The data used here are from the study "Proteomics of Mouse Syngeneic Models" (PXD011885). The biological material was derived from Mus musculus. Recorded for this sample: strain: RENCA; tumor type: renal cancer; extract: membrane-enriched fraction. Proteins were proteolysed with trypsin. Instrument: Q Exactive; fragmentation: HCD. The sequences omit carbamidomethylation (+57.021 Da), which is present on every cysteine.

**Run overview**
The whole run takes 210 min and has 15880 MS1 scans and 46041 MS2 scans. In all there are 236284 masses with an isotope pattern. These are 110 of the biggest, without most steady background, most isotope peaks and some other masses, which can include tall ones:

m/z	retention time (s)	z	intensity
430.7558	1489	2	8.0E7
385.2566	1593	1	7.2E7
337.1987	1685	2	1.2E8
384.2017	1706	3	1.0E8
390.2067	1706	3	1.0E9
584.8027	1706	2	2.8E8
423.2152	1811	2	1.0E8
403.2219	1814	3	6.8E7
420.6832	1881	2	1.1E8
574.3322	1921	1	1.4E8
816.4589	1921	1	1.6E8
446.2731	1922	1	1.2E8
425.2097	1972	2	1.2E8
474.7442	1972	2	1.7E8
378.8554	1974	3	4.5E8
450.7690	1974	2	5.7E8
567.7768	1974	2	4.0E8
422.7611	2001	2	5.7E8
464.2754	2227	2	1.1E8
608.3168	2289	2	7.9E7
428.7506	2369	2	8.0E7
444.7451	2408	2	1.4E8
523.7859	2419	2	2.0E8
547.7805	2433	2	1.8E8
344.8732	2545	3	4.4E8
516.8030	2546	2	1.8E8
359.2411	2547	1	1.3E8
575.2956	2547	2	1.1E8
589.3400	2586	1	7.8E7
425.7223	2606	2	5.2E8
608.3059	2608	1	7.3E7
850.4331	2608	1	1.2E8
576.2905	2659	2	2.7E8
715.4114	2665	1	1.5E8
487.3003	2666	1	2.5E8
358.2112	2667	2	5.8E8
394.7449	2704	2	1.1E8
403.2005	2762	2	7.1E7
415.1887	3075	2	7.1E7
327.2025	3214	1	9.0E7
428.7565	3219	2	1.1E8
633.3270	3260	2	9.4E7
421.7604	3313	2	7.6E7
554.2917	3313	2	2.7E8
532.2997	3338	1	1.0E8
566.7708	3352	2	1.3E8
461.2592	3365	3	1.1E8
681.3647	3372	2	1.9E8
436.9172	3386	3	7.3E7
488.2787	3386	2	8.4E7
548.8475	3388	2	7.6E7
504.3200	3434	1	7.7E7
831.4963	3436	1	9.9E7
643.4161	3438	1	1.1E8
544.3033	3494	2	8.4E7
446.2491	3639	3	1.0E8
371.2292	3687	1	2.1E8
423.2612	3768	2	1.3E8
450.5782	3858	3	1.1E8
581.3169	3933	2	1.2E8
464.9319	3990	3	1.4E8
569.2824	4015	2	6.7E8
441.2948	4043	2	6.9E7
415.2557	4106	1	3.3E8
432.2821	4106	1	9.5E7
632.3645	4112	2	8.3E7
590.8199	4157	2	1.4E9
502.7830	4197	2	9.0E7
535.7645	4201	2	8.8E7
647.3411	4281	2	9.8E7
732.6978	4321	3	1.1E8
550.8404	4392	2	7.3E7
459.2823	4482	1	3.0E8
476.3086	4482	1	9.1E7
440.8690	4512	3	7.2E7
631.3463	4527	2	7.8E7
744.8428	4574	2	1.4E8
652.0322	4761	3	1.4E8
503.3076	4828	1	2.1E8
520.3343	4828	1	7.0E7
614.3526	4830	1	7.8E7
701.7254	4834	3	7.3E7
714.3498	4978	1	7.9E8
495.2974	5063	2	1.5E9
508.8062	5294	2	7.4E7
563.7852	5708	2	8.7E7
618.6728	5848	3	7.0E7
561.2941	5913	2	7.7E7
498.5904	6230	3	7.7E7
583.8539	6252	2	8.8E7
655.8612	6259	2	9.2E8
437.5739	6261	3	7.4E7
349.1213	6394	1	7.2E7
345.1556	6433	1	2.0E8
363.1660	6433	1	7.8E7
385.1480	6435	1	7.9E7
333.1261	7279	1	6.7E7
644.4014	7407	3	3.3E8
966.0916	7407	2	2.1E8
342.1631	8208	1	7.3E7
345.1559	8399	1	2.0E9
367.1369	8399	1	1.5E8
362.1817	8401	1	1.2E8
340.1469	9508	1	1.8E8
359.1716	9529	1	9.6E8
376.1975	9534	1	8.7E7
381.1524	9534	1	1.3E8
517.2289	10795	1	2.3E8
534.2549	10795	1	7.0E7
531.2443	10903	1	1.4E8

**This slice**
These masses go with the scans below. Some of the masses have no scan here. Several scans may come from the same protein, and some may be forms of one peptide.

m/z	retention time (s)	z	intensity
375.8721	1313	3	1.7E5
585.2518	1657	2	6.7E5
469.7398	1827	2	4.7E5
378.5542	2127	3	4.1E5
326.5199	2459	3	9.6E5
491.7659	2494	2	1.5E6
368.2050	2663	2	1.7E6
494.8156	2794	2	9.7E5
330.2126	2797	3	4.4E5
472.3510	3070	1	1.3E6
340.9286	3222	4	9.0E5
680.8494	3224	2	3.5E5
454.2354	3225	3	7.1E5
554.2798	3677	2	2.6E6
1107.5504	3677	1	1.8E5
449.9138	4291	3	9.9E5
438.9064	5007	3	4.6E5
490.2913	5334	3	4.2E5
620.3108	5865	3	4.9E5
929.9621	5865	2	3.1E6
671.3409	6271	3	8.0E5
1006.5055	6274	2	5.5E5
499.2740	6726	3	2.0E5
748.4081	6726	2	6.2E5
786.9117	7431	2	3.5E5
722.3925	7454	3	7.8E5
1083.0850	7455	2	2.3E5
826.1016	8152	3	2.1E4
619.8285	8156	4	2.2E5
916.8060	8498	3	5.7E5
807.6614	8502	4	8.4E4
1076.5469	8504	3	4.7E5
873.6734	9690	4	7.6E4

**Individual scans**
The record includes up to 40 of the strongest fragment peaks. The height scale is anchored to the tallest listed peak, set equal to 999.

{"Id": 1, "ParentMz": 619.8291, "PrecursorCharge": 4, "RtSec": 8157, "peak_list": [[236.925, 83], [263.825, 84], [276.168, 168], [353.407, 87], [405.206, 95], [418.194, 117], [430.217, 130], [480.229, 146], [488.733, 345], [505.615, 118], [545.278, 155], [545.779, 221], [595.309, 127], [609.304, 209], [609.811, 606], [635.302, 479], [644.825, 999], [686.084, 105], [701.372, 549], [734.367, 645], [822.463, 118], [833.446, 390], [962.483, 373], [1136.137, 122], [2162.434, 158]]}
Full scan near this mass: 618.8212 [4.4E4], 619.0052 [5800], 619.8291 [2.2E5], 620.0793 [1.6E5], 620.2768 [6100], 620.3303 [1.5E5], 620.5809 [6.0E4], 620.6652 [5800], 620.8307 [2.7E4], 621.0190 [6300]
Proposed peptides:
1. AHGSAGHSGTLLQAILEVVETETR - high, 90%
Fragment annotation: 276.17 y2, 405.21 y3, 430.22 b14^3, 488.73 b11^2, 505.62 b16^3, 545.28 b12^2, 609.30 b13^2, 635.30 y5, 644.83 b14^2, 701.37 b15^2, 734.37 y6, 833.45 y7, 962.48 y8

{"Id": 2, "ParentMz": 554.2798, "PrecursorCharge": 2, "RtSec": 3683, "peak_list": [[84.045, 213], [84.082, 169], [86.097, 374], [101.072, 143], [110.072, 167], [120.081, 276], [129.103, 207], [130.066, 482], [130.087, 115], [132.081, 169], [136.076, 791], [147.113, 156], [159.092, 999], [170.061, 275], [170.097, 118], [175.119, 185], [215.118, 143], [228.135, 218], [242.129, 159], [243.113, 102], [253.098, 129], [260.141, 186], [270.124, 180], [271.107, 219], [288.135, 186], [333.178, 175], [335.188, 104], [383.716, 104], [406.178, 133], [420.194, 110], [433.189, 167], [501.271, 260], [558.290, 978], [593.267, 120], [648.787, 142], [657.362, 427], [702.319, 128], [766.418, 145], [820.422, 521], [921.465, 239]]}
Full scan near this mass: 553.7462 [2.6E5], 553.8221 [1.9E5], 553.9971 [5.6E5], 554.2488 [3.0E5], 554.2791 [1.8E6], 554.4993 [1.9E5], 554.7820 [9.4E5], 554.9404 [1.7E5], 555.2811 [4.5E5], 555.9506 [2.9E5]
Proposed peptides:
1. WTYVGPAGEK - very high, 99%
Fragment annotation: 84.05 Imm-E-18, 84.08 Imm-K-17, 129.10 y1-18, 130.09 y1-17, 136.08 Imm-Y, 147.11 y1, 159.09 Imm-W, 242.13 y5-18^2, 260.14 a2, 270.12 b2-18, 288.14 b2, 333.18 y3, 433.19 b3-18, 501.27 y5, 558.29 y6, 657.36 y7, 820.42 y8, 921.47 y9

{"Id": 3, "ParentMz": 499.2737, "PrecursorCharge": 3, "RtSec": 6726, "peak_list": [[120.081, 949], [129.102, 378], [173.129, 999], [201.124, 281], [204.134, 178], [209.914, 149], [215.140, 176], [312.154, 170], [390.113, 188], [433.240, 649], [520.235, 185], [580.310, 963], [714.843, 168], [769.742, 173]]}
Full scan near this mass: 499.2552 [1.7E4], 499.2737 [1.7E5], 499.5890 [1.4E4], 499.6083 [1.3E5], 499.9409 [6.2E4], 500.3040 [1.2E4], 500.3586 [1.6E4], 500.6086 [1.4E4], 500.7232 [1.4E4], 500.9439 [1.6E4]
Proposed peptides:
1. TVLESISSVFGTAGK - high, 90%
Fragment annotation: 120.08 Imm-F, 129.10 y1-18, 173.13 a2, 201.12 b2, 204.13 y2, 433.24 y5, 580.31 y6

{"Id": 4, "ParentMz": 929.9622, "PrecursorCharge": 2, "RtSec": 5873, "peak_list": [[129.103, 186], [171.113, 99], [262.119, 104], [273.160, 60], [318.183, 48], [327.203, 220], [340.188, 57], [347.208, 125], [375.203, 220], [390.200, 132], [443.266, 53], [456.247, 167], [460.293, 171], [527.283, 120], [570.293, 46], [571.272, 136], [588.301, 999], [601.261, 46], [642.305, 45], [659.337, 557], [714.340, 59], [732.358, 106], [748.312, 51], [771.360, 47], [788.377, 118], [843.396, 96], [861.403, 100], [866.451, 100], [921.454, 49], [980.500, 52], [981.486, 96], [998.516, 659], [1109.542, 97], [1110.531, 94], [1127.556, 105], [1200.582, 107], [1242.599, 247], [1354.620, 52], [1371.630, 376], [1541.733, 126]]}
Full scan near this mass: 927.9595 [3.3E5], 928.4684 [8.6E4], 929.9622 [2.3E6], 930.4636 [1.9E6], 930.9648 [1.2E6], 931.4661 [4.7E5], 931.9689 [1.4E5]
Proposed peptides:
1. LGFGLEDEPLEAPTKEN - very high, 99%
Fragment annotation: 171.11 b2, 262.12 internal-GFG, 318.18 b3, 327.20 internal-PTK, 340.19 internal-EPL, 347.21 a4, 375.20 b4, 390.20 y3, 456.25 internal-PTKE, 570.29 y5-18, 571.27 y5-17, 588.30 y5, 642.31 y6-17, 659.34 y6, 714.34 b7-18, 732.36 b7, 788.38 y7, 843.40 b8-18, 861.40 b8, 921.45 precursor-17^2, 980.50 y9-18, 981.49 y9-17, 998.52 y9, 1109.54 y10-18, 1110.53 y10-17, 1127.56 y10, 1200.58 b11, 1242.60 y11, 1354.62 y12-17, 1371.63 y12, 1541.73 y14

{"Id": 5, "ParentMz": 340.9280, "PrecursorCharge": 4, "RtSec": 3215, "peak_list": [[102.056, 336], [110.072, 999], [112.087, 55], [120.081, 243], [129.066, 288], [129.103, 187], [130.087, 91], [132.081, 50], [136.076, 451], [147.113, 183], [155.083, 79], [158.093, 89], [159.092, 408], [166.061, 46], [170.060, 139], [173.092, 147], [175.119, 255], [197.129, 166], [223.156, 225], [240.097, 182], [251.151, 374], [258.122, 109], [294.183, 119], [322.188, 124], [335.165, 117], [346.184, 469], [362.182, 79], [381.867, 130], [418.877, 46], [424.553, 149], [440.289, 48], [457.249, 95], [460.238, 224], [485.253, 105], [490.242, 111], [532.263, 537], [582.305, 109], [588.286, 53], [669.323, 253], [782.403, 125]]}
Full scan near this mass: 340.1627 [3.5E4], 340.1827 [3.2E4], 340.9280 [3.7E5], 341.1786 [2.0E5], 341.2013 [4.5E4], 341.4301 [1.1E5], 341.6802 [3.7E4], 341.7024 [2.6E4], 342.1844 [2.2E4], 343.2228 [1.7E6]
Proposed peptides:
1. AEQLHLHWGNR - very high, 99%
Fragment annotation: 102.06 Imm-E, 110.07 Imm-H, 112.09 Imm-R-17, 158.09 y1-17, 159.09 Imm-W, 173.09 a2, 175.12 y1, 223.16 internal-LH-28, 251.15 internal-LH, 258.12 y4-17^2, 335.17 y5^2, 346.18 y3, 460.24 y7^2, 532.26 y4, 669.32 y5, 782.40 y6

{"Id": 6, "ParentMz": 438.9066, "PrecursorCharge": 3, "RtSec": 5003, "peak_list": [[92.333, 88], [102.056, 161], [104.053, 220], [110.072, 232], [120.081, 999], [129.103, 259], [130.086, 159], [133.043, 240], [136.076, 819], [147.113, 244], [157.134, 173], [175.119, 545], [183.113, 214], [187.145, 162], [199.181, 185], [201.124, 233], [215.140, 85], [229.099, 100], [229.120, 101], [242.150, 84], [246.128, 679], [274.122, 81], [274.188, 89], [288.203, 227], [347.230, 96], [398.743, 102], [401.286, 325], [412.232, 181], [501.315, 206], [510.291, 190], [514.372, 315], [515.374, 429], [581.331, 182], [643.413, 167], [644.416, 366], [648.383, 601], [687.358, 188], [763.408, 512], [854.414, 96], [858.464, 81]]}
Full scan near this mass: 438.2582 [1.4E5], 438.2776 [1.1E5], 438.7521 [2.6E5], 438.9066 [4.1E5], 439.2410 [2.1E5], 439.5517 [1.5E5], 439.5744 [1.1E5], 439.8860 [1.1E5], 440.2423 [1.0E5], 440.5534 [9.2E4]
Proposed peptides:
1. CLLAGLFQHQK - high, 90%
Fragment annotation: 110.07 Imm-H, 120.08 Imm-F, 129.10 y1-18, 130.09 y1-17, 133.04 a1, 147.11 y1, 242.15 internal-LAG, 246.13 a2, 274.12 b2, 412.23 y3, 687.36 y5

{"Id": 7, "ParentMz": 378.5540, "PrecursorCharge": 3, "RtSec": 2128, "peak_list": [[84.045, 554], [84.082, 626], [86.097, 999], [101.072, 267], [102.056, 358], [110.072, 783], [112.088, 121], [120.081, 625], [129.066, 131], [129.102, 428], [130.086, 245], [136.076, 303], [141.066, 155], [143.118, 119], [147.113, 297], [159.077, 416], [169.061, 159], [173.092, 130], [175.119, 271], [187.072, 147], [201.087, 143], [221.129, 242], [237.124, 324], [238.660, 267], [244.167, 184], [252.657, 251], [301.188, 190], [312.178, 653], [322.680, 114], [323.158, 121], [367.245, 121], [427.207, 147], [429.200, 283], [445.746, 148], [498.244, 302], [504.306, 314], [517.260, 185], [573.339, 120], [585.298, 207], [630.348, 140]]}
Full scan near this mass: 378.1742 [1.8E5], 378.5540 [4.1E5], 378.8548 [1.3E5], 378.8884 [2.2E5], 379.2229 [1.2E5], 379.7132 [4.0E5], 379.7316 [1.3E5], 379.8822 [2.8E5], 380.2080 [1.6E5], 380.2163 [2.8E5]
Proposed peptides:
1. RIPHLSEGPK - very high, 99%
Fragment annotation: 84.05 Imm-E-18, 84.08 Imm-K-17, 86.10 Imm-L/I, 102.06 Imm-E, 110.07 Imm-H, 112.09 Imm-R-17, 129.10 y1-18, 130.09 y1-17, 147.11 y1, 175.12 b3-18^2, 244.17 y2, 252.66 b4^2, 301.19 y3, 367.25 b3, 445.75 b8^2, 504.31 b4, 517.26 y5, 630.35 y6

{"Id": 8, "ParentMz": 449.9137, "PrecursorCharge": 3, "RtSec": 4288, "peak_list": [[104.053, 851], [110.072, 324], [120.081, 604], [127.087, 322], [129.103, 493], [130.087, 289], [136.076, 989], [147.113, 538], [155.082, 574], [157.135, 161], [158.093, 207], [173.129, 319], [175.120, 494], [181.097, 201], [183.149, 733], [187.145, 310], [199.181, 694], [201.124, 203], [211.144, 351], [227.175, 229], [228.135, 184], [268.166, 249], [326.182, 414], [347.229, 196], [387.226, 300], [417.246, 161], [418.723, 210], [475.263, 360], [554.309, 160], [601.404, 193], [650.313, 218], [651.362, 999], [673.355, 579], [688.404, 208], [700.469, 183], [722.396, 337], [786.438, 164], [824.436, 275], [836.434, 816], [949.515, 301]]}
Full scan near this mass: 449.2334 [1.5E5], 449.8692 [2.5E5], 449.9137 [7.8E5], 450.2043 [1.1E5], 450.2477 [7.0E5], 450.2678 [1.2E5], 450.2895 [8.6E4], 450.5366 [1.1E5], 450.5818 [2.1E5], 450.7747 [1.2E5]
Proposed peptides:
1. MGPLINAPHLER - very high, 99%
Fragment annotation: 104.05 Imm-M, 110.07 Imm-H, 158.09 y1-17, 175.12 y1, 268.17 internal-GPL, 326.18 y5^2, 387.23 y10^3, 417.25 y3, 418.72 y7^2, 475.26 y8^2, 554.31 y4, 651.36 y5, 722.40 y6, 836.43 y7, 949.52 y8

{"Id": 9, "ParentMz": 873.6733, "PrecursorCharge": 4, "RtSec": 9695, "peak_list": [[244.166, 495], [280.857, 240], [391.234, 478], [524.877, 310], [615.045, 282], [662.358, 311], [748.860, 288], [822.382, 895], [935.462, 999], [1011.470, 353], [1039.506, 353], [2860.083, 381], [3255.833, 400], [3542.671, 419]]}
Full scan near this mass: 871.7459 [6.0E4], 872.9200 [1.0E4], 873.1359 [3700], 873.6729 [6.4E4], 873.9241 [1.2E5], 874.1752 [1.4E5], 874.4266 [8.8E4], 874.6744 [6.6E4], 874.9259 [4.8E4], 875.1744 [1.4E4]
Proposed peptides:
1. CTLEAGAMTFHYIIEQGVCYLVLCEAAFPK - low, 60%
Fragment annotation: 244.17 y2, 391.23 y3, 662.36 y6, 822.38 y7, 935.46 y8, 1011.47 b18^2

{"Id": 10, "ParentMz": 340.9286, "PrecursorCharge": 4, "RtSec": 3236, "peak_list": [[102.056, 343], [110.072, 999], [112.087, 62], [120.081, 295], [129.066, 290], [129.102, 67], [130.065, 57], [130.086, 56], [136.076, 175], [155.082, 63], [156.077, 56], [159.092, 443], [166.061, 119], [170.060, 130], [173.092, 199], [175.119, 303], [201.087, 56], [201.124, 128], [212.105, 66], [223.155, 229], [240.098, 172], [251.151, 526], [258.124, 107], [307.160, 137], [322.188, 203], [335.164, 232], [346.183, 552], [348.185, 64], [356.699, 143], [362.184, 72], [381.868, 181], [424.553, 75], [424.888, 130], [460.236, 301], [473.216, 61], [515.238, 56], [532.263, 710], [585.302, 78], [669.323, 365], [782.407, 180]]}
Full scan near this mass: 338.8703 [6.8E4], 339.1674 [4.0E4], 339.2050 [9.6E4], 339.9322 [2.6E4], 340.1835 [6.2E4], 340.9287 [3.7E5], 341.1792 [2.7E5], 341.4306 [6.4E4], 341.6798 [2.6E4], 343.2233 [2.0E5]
The same precursor as scan 5 and at about the same time. Shared peaks include that scan's y1, y3, y4, y5, y5^2, y6 and y7^2.
Proposed peptides:
1. AEQLHLHWGNR - very high, 99%
Fragment annotation: 102.06 Imm-E, 110.07 Imm-H, 112.09 Imm-R-17, 159.09 Imm-W, 173.09 a2, 175.12 y1, 201.09 b2, 223.16 internal-LH-28, 251.15 internal-LH, 258.12 y4-17^2, 307.16 y7^3, 335.16 y5^2, 346.18 y3, 460.24 y7^2, 515.24 y4-17, 532.26 y4, 669.32 y5, 782.41 y6

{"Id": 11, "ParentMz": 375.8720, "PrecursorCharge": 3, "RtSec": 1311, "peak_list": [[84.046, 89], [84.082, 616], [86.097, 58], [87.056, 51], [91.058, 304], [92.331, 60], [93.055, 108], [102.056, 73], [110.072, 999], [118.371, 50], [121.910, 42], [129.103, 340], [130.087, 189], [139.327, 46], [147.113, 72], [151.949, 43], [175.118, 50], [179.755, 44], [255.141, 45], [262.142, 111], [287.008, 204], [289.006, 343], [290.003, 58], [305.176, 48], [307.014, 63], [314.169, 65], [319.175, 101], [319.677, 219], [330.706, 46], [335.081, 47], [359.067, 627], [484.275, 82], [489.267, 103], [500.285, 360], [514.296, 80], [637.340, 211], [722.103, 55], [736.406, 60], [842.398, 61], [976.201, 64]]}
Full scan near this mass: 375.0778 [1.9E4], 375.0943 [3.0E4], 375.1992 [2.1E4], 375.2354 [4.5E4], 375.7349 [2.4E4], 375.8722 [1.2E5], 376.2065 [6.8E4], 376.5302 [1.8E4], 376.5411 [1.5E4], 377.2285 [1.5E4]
Proposed peptides:
1. RLTEHVQDK - moderate, 75%
Fragment annotation: 84.05 Imm-E-18, 84.08 Imm-K-17, 86.10 Imm-L/I, 102.06 Imm-E, 110.07 Imm-H, 129.10 y1-18, 130.09 y1-17, 147.11 y1, 262.14 y2, 319.18 b5^2, 489.27 y4, 500.29 b4, 637.34 b5, 736.41 b6

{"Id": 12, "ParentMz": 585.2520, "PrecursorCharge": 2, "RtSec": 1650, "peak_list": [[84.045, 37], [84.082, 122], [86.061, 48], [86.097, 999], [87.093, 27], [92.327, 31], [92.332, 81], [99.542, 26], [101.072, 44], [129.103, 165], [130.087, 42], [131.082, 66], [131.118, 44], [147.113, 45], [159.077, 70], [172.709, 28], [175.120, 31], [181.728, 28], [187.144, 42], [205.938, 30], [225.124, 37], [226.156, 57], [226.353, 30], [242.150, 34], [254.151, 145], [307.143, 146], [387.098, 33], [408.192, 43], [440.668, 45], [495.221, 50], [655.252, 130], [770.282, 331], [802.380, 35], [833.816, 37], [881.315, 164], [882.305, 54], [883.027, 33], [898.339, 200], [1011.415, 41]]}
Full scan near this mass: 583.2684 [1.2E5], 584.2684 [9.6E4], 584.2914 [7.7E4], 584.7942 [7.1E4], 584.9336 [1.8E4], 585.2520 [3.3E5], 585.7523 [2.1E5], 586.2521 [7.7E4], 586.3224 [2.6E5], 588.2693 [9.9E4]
Proposed peptides:
1. GTIQDCSTCK - very high, 99%
Fragment annotation: 84.05 Imm-Q-17, 84.08 Imm-K-17, 86.10 Imm-L/I, 101.07 Imm-Q, 129.10 y1-18, 130.09 y1-17, 131.08 a2, 147.11 y1, 159.08 b2, 242.15 internal-IQ, 254.15 b3-18, 307.14 y2, 408.19 y3, 440.67 y7-18^2, 495.22 y4, 655.25 y5, 770.28 y6, 881.32 y7-17, 898.34 y7, 1011.42 y8

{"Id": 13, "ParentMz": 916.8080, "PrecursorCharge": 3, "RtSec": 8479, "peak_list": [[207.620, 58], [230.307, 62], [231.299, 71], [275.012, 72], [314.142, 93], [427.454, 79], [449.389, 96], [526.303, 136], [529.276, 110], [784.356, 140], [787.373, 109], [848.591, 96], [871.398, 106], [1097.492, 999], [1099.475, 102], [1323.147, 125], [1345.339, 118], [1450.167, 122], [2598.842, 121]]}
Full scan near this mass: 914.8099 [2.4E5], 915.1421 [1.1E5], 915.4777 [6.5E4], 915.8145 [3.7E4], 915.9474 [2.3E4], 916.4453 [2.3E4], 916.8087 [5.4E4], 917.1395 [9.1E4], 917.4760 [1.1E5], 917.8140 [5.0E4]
Proposed peptides:
1. GQQVLIPGFNIEELLPESPGEYYR - low, 60%
Fragment annotation: 314.14 b3, 526.30 b5, 529.28 internal-PGFNI, 784.36 y6, 871.40 y7, 1097.49 y9

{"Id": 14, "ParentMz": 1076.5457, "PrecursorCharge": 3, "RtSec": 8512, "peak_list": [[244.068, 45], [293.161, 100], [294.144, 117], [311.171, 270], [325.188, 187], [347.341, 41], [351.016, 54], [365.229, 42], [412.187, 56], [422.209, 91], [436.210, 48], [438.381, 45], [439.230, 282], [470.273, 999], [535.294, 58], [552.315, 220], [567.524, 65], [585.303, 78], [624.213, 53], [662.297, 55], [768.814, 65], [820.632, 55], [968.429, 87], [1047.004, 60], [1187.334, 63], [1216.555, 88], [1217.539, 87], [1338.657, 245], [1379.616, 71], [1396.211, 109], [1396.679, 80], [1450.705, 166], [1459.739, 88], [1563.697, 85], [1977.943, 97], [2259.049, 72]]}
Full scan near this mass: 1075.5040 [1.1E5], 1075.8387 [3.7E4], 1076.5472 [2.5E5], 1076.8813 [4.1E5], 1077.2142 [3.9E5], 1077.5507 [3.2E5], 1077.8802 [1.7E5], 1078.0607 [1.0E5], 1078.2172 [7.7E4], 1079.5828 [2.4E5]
Proposed peptides:
1. NPVQISQEQLLALETALYFTHMDDPTPR - high, 90%
Fragment annotation: 293.16 b3-18, 294.14 b3-17, 311.17 b3, 325.19 internal-PVQ, 412.19 internal-YFT, 422.21 b4-17, 439.23 b4, 470.27 y4, 535.29 b5-17, 552.32 b5, 585.30 y5, 968.43 y8, 1216.56 y10, 1338.66 y23^2, 1379.62 y11, 1450.71 y25-17^2, 1563.70 y13, 1977.94 y17

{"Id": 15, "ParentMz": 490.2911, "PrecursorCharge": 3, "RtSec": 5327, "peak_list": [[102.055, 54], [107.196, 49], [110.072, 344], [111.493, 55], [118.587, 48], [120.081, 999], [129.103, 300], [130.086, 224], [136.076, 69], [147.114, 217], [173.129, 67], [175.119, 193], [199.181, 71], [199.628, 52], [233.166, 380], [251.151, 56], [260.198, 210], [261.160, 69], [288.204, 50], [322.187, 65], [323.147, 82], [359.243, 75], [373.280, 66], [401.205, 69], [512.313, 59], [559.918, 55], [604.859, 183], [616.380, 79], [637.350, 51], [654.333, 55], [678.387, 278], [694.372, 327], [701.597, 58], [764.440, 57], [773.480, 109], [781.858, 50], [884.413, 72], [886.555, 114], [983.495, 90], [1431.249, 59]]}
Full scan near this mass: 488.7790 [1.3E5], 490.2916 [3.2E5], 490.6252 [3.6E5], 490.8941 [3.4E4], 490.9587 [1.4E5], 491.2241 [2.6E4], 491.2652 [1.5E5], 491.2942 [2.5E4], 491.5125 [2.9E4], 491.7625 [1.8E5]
Proposed peptides:
1. LFGQHLATEVILK - very high, 99%
Fragment annotation: 102.06 Imm-E, 110.07 Imm-H, 120.08 Imm-F, 129.10 y1-18, 130.09 y1-17, 147.11 y1, 233.17 a2, 251.15 internal-HL, 260.20 y2, 261.16 b2, 322.19 internal-HLA, 323.15 internal-GQH, 373.28 y3, 401.21 internal-ATEV, 512.31 y9^2, 604.86 y11^2, 678.39 y12^2, 773.48 y7, 886.56 y8

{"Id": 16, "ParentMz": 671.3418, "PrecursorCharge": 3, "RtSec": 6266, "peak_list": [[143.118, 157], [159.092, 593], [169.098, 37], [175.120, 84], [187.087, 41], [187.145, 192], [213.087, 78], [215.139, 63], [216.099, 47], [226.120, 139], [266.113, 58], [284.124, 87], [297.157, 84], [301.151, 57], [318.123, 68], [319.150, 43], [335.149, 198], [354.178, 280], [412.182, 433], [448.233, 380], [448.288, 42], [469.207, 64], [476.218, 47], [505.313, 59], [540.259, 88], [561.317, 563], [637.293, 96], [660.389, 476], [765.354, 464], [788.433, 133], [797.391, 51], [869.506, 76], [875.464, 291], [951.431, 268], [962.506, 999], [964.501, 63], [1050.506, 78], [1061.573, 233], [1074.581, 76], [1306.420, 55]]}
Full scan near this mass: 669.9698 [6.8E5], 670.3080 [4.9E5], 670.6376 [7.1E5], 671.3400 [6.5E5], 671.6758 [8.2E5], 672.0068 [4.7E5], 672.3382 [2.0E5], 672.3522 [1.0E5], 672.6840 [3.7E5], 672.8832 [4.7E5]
Proposed peptides:
1. DPAQPQQWVSSQVLLCR - very high, 99%
Fragment annotation: 159.09 Imm-W, 169.10 internal-PA, 175.12 y1, 213.09 b2, 216.10 internal-SQ, 226.12 internal-QP, 266.11 b3-18, 284.12 b3, 297.16 internal-PAQ, 318.12 y2-17, 335.15 y2, 354.18 internal-QPQ, 412.18 b4, 448.23 y3, 540.26 internal-PQQW, 561.32 y4, 637.29 b6, 660.39 y5, 765.35 b7, 788.43 y6, 875.46 y7, 951.43 b8, 962.51 y8, 1050.51 b9, 1061.57 y9

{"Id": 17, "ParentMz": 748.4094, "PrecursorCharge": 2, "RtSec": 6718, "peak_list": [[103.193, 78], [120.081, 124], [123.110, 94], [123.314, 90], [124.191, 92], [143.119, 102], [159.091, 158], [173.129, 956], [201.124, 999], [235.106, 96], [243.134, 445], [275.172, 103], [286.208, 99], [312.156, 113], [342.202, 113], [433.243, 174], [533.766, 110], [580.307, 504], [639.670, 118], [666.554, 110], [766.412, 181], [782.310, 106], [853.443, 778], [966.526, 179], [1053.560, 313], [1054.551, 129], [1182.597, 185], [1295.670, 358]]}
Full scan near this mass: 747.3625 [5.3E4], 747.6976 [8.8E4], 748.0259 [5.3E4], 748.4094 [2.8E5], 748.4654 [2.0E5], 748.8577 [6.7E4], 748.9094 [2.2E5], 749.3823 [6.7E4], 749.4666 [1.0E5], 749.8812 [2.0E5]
The same neutral mass as scan 3, in a different charge state and at about the same time. Shared peaks include that scan's b2, y5 and y6.
Proposed peptides:
1. TVLESISSVFGTAGK - very high, 99%
Fragment annotation: 120.08 Imm-F, 173.13 a2, 201.12 b2, 243.13 internal-LE, 275.17 y3, 342.20 internal-VLE, 433.24 y5, 580.31 y6, 766.41 y8, 853.44 y9, 966.53 y10, 1053.56 y11, 1182.60 y12

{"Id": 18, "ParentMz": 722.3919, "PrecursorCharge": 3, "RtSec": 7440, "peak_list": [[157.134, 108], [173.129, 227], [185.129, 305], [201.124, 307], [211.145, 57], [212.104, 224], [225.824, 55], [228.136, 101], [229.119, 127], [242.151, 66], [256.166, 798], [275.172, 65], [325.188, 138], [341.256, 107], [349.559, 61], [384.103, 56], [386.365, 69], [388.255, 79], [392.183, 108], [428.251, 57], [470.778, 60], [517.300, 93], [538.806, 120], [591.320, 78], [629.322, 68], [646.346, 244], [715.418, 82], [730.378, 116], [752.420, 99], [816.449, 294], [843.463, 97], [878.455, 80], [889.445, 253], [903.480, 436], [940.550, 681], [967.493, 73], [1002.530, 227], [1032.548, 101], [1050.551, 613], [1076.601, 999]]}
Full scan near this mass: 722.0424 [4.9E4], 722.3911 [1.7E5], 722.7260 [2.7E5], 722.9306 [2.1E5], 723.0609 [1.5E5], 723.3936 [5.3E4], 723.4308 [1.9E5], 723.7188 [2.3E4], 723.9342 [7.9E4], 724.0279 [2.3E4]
Proposed peptides:
1. TVVQYSPNLIFSGIEEIQK - very high, 99%
Fragment annotation: 173.13 a2, 201.12 b2, 275.17 y2, 325.19 internal-PNL, 388.26 y3, 428.25 b4, 517.30 y4, 591.32 b5, 629.32 y5-17, 646.35 y5, 816.45 y7, 889.45 b8, 903.48 y8, 1002.53 b9, 1032.55 y18^2, 1050.55 y9

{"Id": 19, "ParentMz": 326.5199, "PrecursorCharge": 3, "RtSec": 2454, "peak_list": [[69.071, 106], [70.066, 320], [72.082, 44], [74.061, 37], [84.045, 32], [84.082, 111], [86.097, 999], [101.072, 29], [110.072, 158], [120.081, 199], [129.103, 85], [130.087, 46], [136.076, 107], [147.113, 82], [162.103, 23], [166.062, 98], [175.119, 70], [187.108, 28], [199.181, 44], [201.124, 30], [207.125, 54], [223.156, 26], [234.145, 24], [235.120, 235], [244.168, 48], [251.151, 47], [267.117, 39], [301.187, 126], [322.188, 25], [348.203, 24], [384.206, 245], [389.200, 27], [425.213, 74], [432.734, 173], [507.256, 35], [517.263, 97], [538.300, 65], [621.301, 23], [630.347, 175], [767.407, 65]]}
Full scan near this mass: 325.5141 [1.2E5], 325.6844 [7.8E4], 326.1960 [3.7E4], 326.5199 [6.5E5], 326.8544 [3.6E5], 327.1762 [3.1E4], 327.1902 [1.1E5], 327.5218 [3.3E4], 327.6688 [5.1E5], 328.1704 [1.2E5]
Relative to scan 7, the neutral mass is about 156.10 Da lighter. The peaks in common include that scan's y1, y2, y3, y5 and y6. Shifted by that mass: scan 7's b4 to 348.20 (b3 here).
Proposed peptides:
1. IPHLSEGPK - very high, 99%
Fragment annotation: 70.07 Imm-P, 74.06 y1^2, 84.05 Imm-E-18, 84.08 Imm-K-17, 86.10 Imm-L/I, 110.07 Imm-H, 129.10 y1-18, 130.09 y1-17, 147.11 y1, 201.12 internal-LS, 207.13 internal-PH-28, 223.16 internal-HL-28, 235.12 internal-PH, 244.17 y2, 251.15 internal-HL, 301.19 y3, 348.20 b3, 384.21 y7^2, 432.73 y8^2, 517.26 y5, 621.30 internal-PHLSEG, 630.35 y6, 767.41 y7

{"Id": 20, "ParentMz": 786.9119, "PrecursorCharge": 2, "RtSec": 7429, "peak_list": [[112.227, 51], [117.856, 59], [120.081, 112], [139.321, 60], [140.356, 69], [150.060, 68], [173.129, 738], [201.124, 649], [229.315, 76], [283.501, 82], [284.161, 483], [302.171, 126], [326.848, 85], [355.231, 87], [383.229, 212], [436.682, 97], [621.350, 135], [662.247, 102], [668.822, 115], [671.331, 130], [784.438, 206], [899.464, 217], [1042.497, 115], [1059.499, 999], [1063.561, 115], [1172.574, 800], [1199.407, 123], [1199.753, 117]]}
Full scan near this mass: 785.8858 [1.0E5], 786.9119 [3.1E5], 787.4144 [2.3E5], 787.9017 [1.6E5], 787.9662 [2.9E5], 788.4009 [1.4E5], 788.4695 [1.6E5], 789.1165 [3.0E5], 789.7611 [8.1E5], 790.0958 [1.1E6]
Proposed peptides:
1. SITVICDFYSLVR - very high, 99%
Fragment annotation: 120.08 Imm-F, 173.13 a2, 201.12 b2, 284.16 b3-18, 302.17 b3, 383.23 b4-18, 784.44 y6, 899.46 y7, 1059.50 y8, 1172.57 y9

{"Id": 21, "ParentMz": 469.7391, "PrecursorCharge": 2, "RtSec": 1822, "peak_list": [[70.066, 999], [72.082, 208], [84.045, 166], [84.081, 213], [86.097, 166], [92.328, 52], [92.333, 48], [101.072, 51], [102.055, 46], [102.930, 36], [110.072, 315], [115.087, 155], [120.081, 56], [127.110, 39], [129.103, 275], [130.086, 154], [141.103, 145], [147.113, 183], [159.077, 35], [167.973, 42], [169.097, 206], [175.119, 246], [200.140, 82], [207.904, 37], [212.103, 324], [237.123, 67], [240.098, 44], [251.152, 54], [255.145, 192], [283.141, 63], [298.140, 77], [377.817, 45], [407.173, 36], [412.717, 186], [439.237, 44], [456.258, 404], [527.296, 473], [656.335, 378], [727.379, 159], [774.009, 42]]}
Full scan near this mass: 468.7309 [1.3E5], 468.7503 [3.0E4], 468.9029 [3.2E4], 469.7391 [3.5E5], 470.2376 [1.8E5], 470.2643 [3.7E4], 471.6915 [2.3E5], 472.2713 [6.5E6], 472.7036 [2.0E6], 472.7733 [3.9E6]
Proposed peptides:
1. GGPAEAPSPR - very high, 99%
Fragment annotation: 70.07 Imm-P, 84.05 Imm-E-18, 102.06 Imm-E, 141.10 internal-PA-28, 169.10 internal-PA, 175.12 y1, 212.10 b3, 255.15 y2-17, 283.14 b4, 298.14 internal-PAE, 412.72 y8^2, 439.24 y4-17, 456.26 y4, 527.30 y5, 656.34 y6, 727.38 y7

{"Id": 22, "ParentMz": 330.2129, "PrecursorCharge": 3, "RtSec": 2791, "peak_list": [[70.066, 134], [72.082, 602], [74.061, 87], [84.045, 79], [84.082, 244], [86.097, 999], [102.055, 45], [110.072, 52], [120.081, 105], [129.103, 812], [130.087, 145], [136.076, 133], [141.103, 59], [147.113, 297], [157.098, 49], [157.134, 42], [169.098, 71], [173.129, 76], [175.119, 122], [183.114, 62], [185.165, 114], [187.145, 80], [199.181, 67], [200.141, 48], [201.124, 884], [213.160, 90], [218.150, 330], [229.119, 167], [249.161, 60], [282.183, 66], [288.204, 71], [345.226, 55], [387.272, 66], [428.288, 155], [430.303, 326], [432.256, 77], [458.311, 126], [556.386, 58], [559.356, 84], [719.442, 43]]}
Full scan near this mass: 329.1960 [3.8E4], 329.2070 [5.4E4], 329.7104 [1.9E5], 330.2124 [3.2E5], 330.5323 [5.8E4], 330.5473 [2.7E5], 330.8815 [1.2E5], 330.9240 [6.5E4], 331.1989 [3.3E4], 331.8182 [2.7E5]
Proposed peptides:
1. GVIYKPAIK - high, 95%
Fragment annotation: 70.07 Imm-P, 72.08 Imm-V, 74.06 y1^2, 84.08 Imm-K-17, 86.10 Imm-L/I, 129.10 a2, 130.09 y1-17, 136.08 Imm-Y, 141.10 internal-PA-28, 147.11 y1, 157.10 b2, 169.10 internal-PA, 185.17 internal-VI-28, 213.16 internal-VI, 282.18 internal-PAI, 428.29 y4, 556.39 y5, 719.44 y6

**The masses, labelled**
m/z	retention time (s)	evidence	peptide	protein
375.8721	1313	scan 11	RLTEHVQDK (uncertain)	Gpat4, if the peptide is right
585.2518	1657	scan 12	GTIQDCSTCK	Itga1
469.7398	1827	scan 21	GGPAEAPSPR	Tmem245
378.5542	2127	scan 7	RIPHLSEGPK	Acbd5
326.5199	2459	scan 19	IPHLSEGPK	Acbd5
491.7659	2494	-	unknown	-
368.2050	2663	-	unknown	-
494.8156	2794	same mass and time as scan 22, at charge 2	GVIYKPAIK	Ca12
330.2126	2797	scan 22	GVIYKPAIK	Ca12
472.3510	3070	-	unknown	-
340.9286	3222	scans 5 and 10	AEQLHLHWGNR	Ca12
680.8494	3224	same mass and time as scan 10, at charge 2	AEQLHLHWGNR	Ca12
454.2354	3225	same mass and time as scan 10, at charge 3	AEQLHLHWGNR	Ca12
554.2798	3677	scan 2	WTYVGPAGEK	Ca12
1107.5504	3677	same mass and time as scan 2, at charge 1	WTYVGPAGEK	Ca12
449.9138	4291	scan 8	MGPLINAPHLER	Aldh9a1
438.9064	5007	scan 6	CLLAGLFQHQK	Acp6
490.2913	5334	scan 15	LFGQHLATEVILK	Tor1b
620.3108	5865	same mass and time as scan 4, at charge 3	LGFGLEDEPLEAPTKEN	Erlin2
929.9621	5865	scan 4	LGFGLEDEPLEAPTKEN	Erlin2
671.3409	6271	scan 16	DPAQPQQWVSSQVLLCR	Tmem201
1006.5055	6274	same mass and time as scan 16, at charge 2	DPAQPQQWVSSQVLLCR	Tmem201
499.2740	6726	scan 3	TVLESISSVFGTAGK	Cyp39a1
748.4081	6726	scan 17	TVLESISSVFGTAGK	Cyp39a1
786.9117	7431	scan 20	SITVICDFYSLVR	Hsdl1
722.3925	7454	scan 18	TVVQYSPNLIFSGIEEIQK	Itga1
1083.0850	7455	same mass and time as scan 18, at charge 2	TVVQYSPNLIFSGIEEIQK	Itga1
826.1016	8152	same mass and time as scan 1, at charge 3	AHGSAGHSGTLLQAILEVVETETR	Cyp39a1
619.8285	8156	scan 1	AHGSAGHSGTLLQAILEVVETETR	Cyp39a1
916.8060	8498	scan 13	GQQVLIPGFNIEELLPESPGEYYR (uncertain)	Ca12, if the peptide is right
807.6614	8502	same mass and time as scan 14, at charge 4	NPVQISQEQLLALETALYFTHMDDPTPR	Ca12
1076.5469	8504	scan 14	NPVQISQEQLLALETALYFTHMDDPTPR	Ca12
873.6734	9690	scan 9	CTLEAGAMTFHYIIEQGVCYLVLCEAAFPK (uncertain)	Sec22b, if the peptide is right

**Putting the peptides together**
- Scans 1, 3 and 17: 2 peptides of 24-hydroxycholesterol 7-alpha-hydroxylase (Cyp39a1, Q9JKJ9). These scans cover residues 238-261 and 299-313 of its 470 residues.
- Scans 2, 5, 10, 14 and 22: 4 peptides of Carbonic anhydrase 12 (Ca12, Q8CI85). These scans cover residues 32-41, 116-126, 242-269 and 339-347 of its 354 residues. Scan 13 may belong here too.
- Scans 7 and 19: 2 peptides of Acyl-CoA-binding domain-containing protein 5 (Acbd5, Q5XG73). These scans cover residues 390-399 of its 508 residues.
- Scans 12 and 18: 2 peptides of Integrin alpha-1 (Itga1, Q3V3R4). These scans cover residues 856-874 and 1057-1066 of its 1179 residues.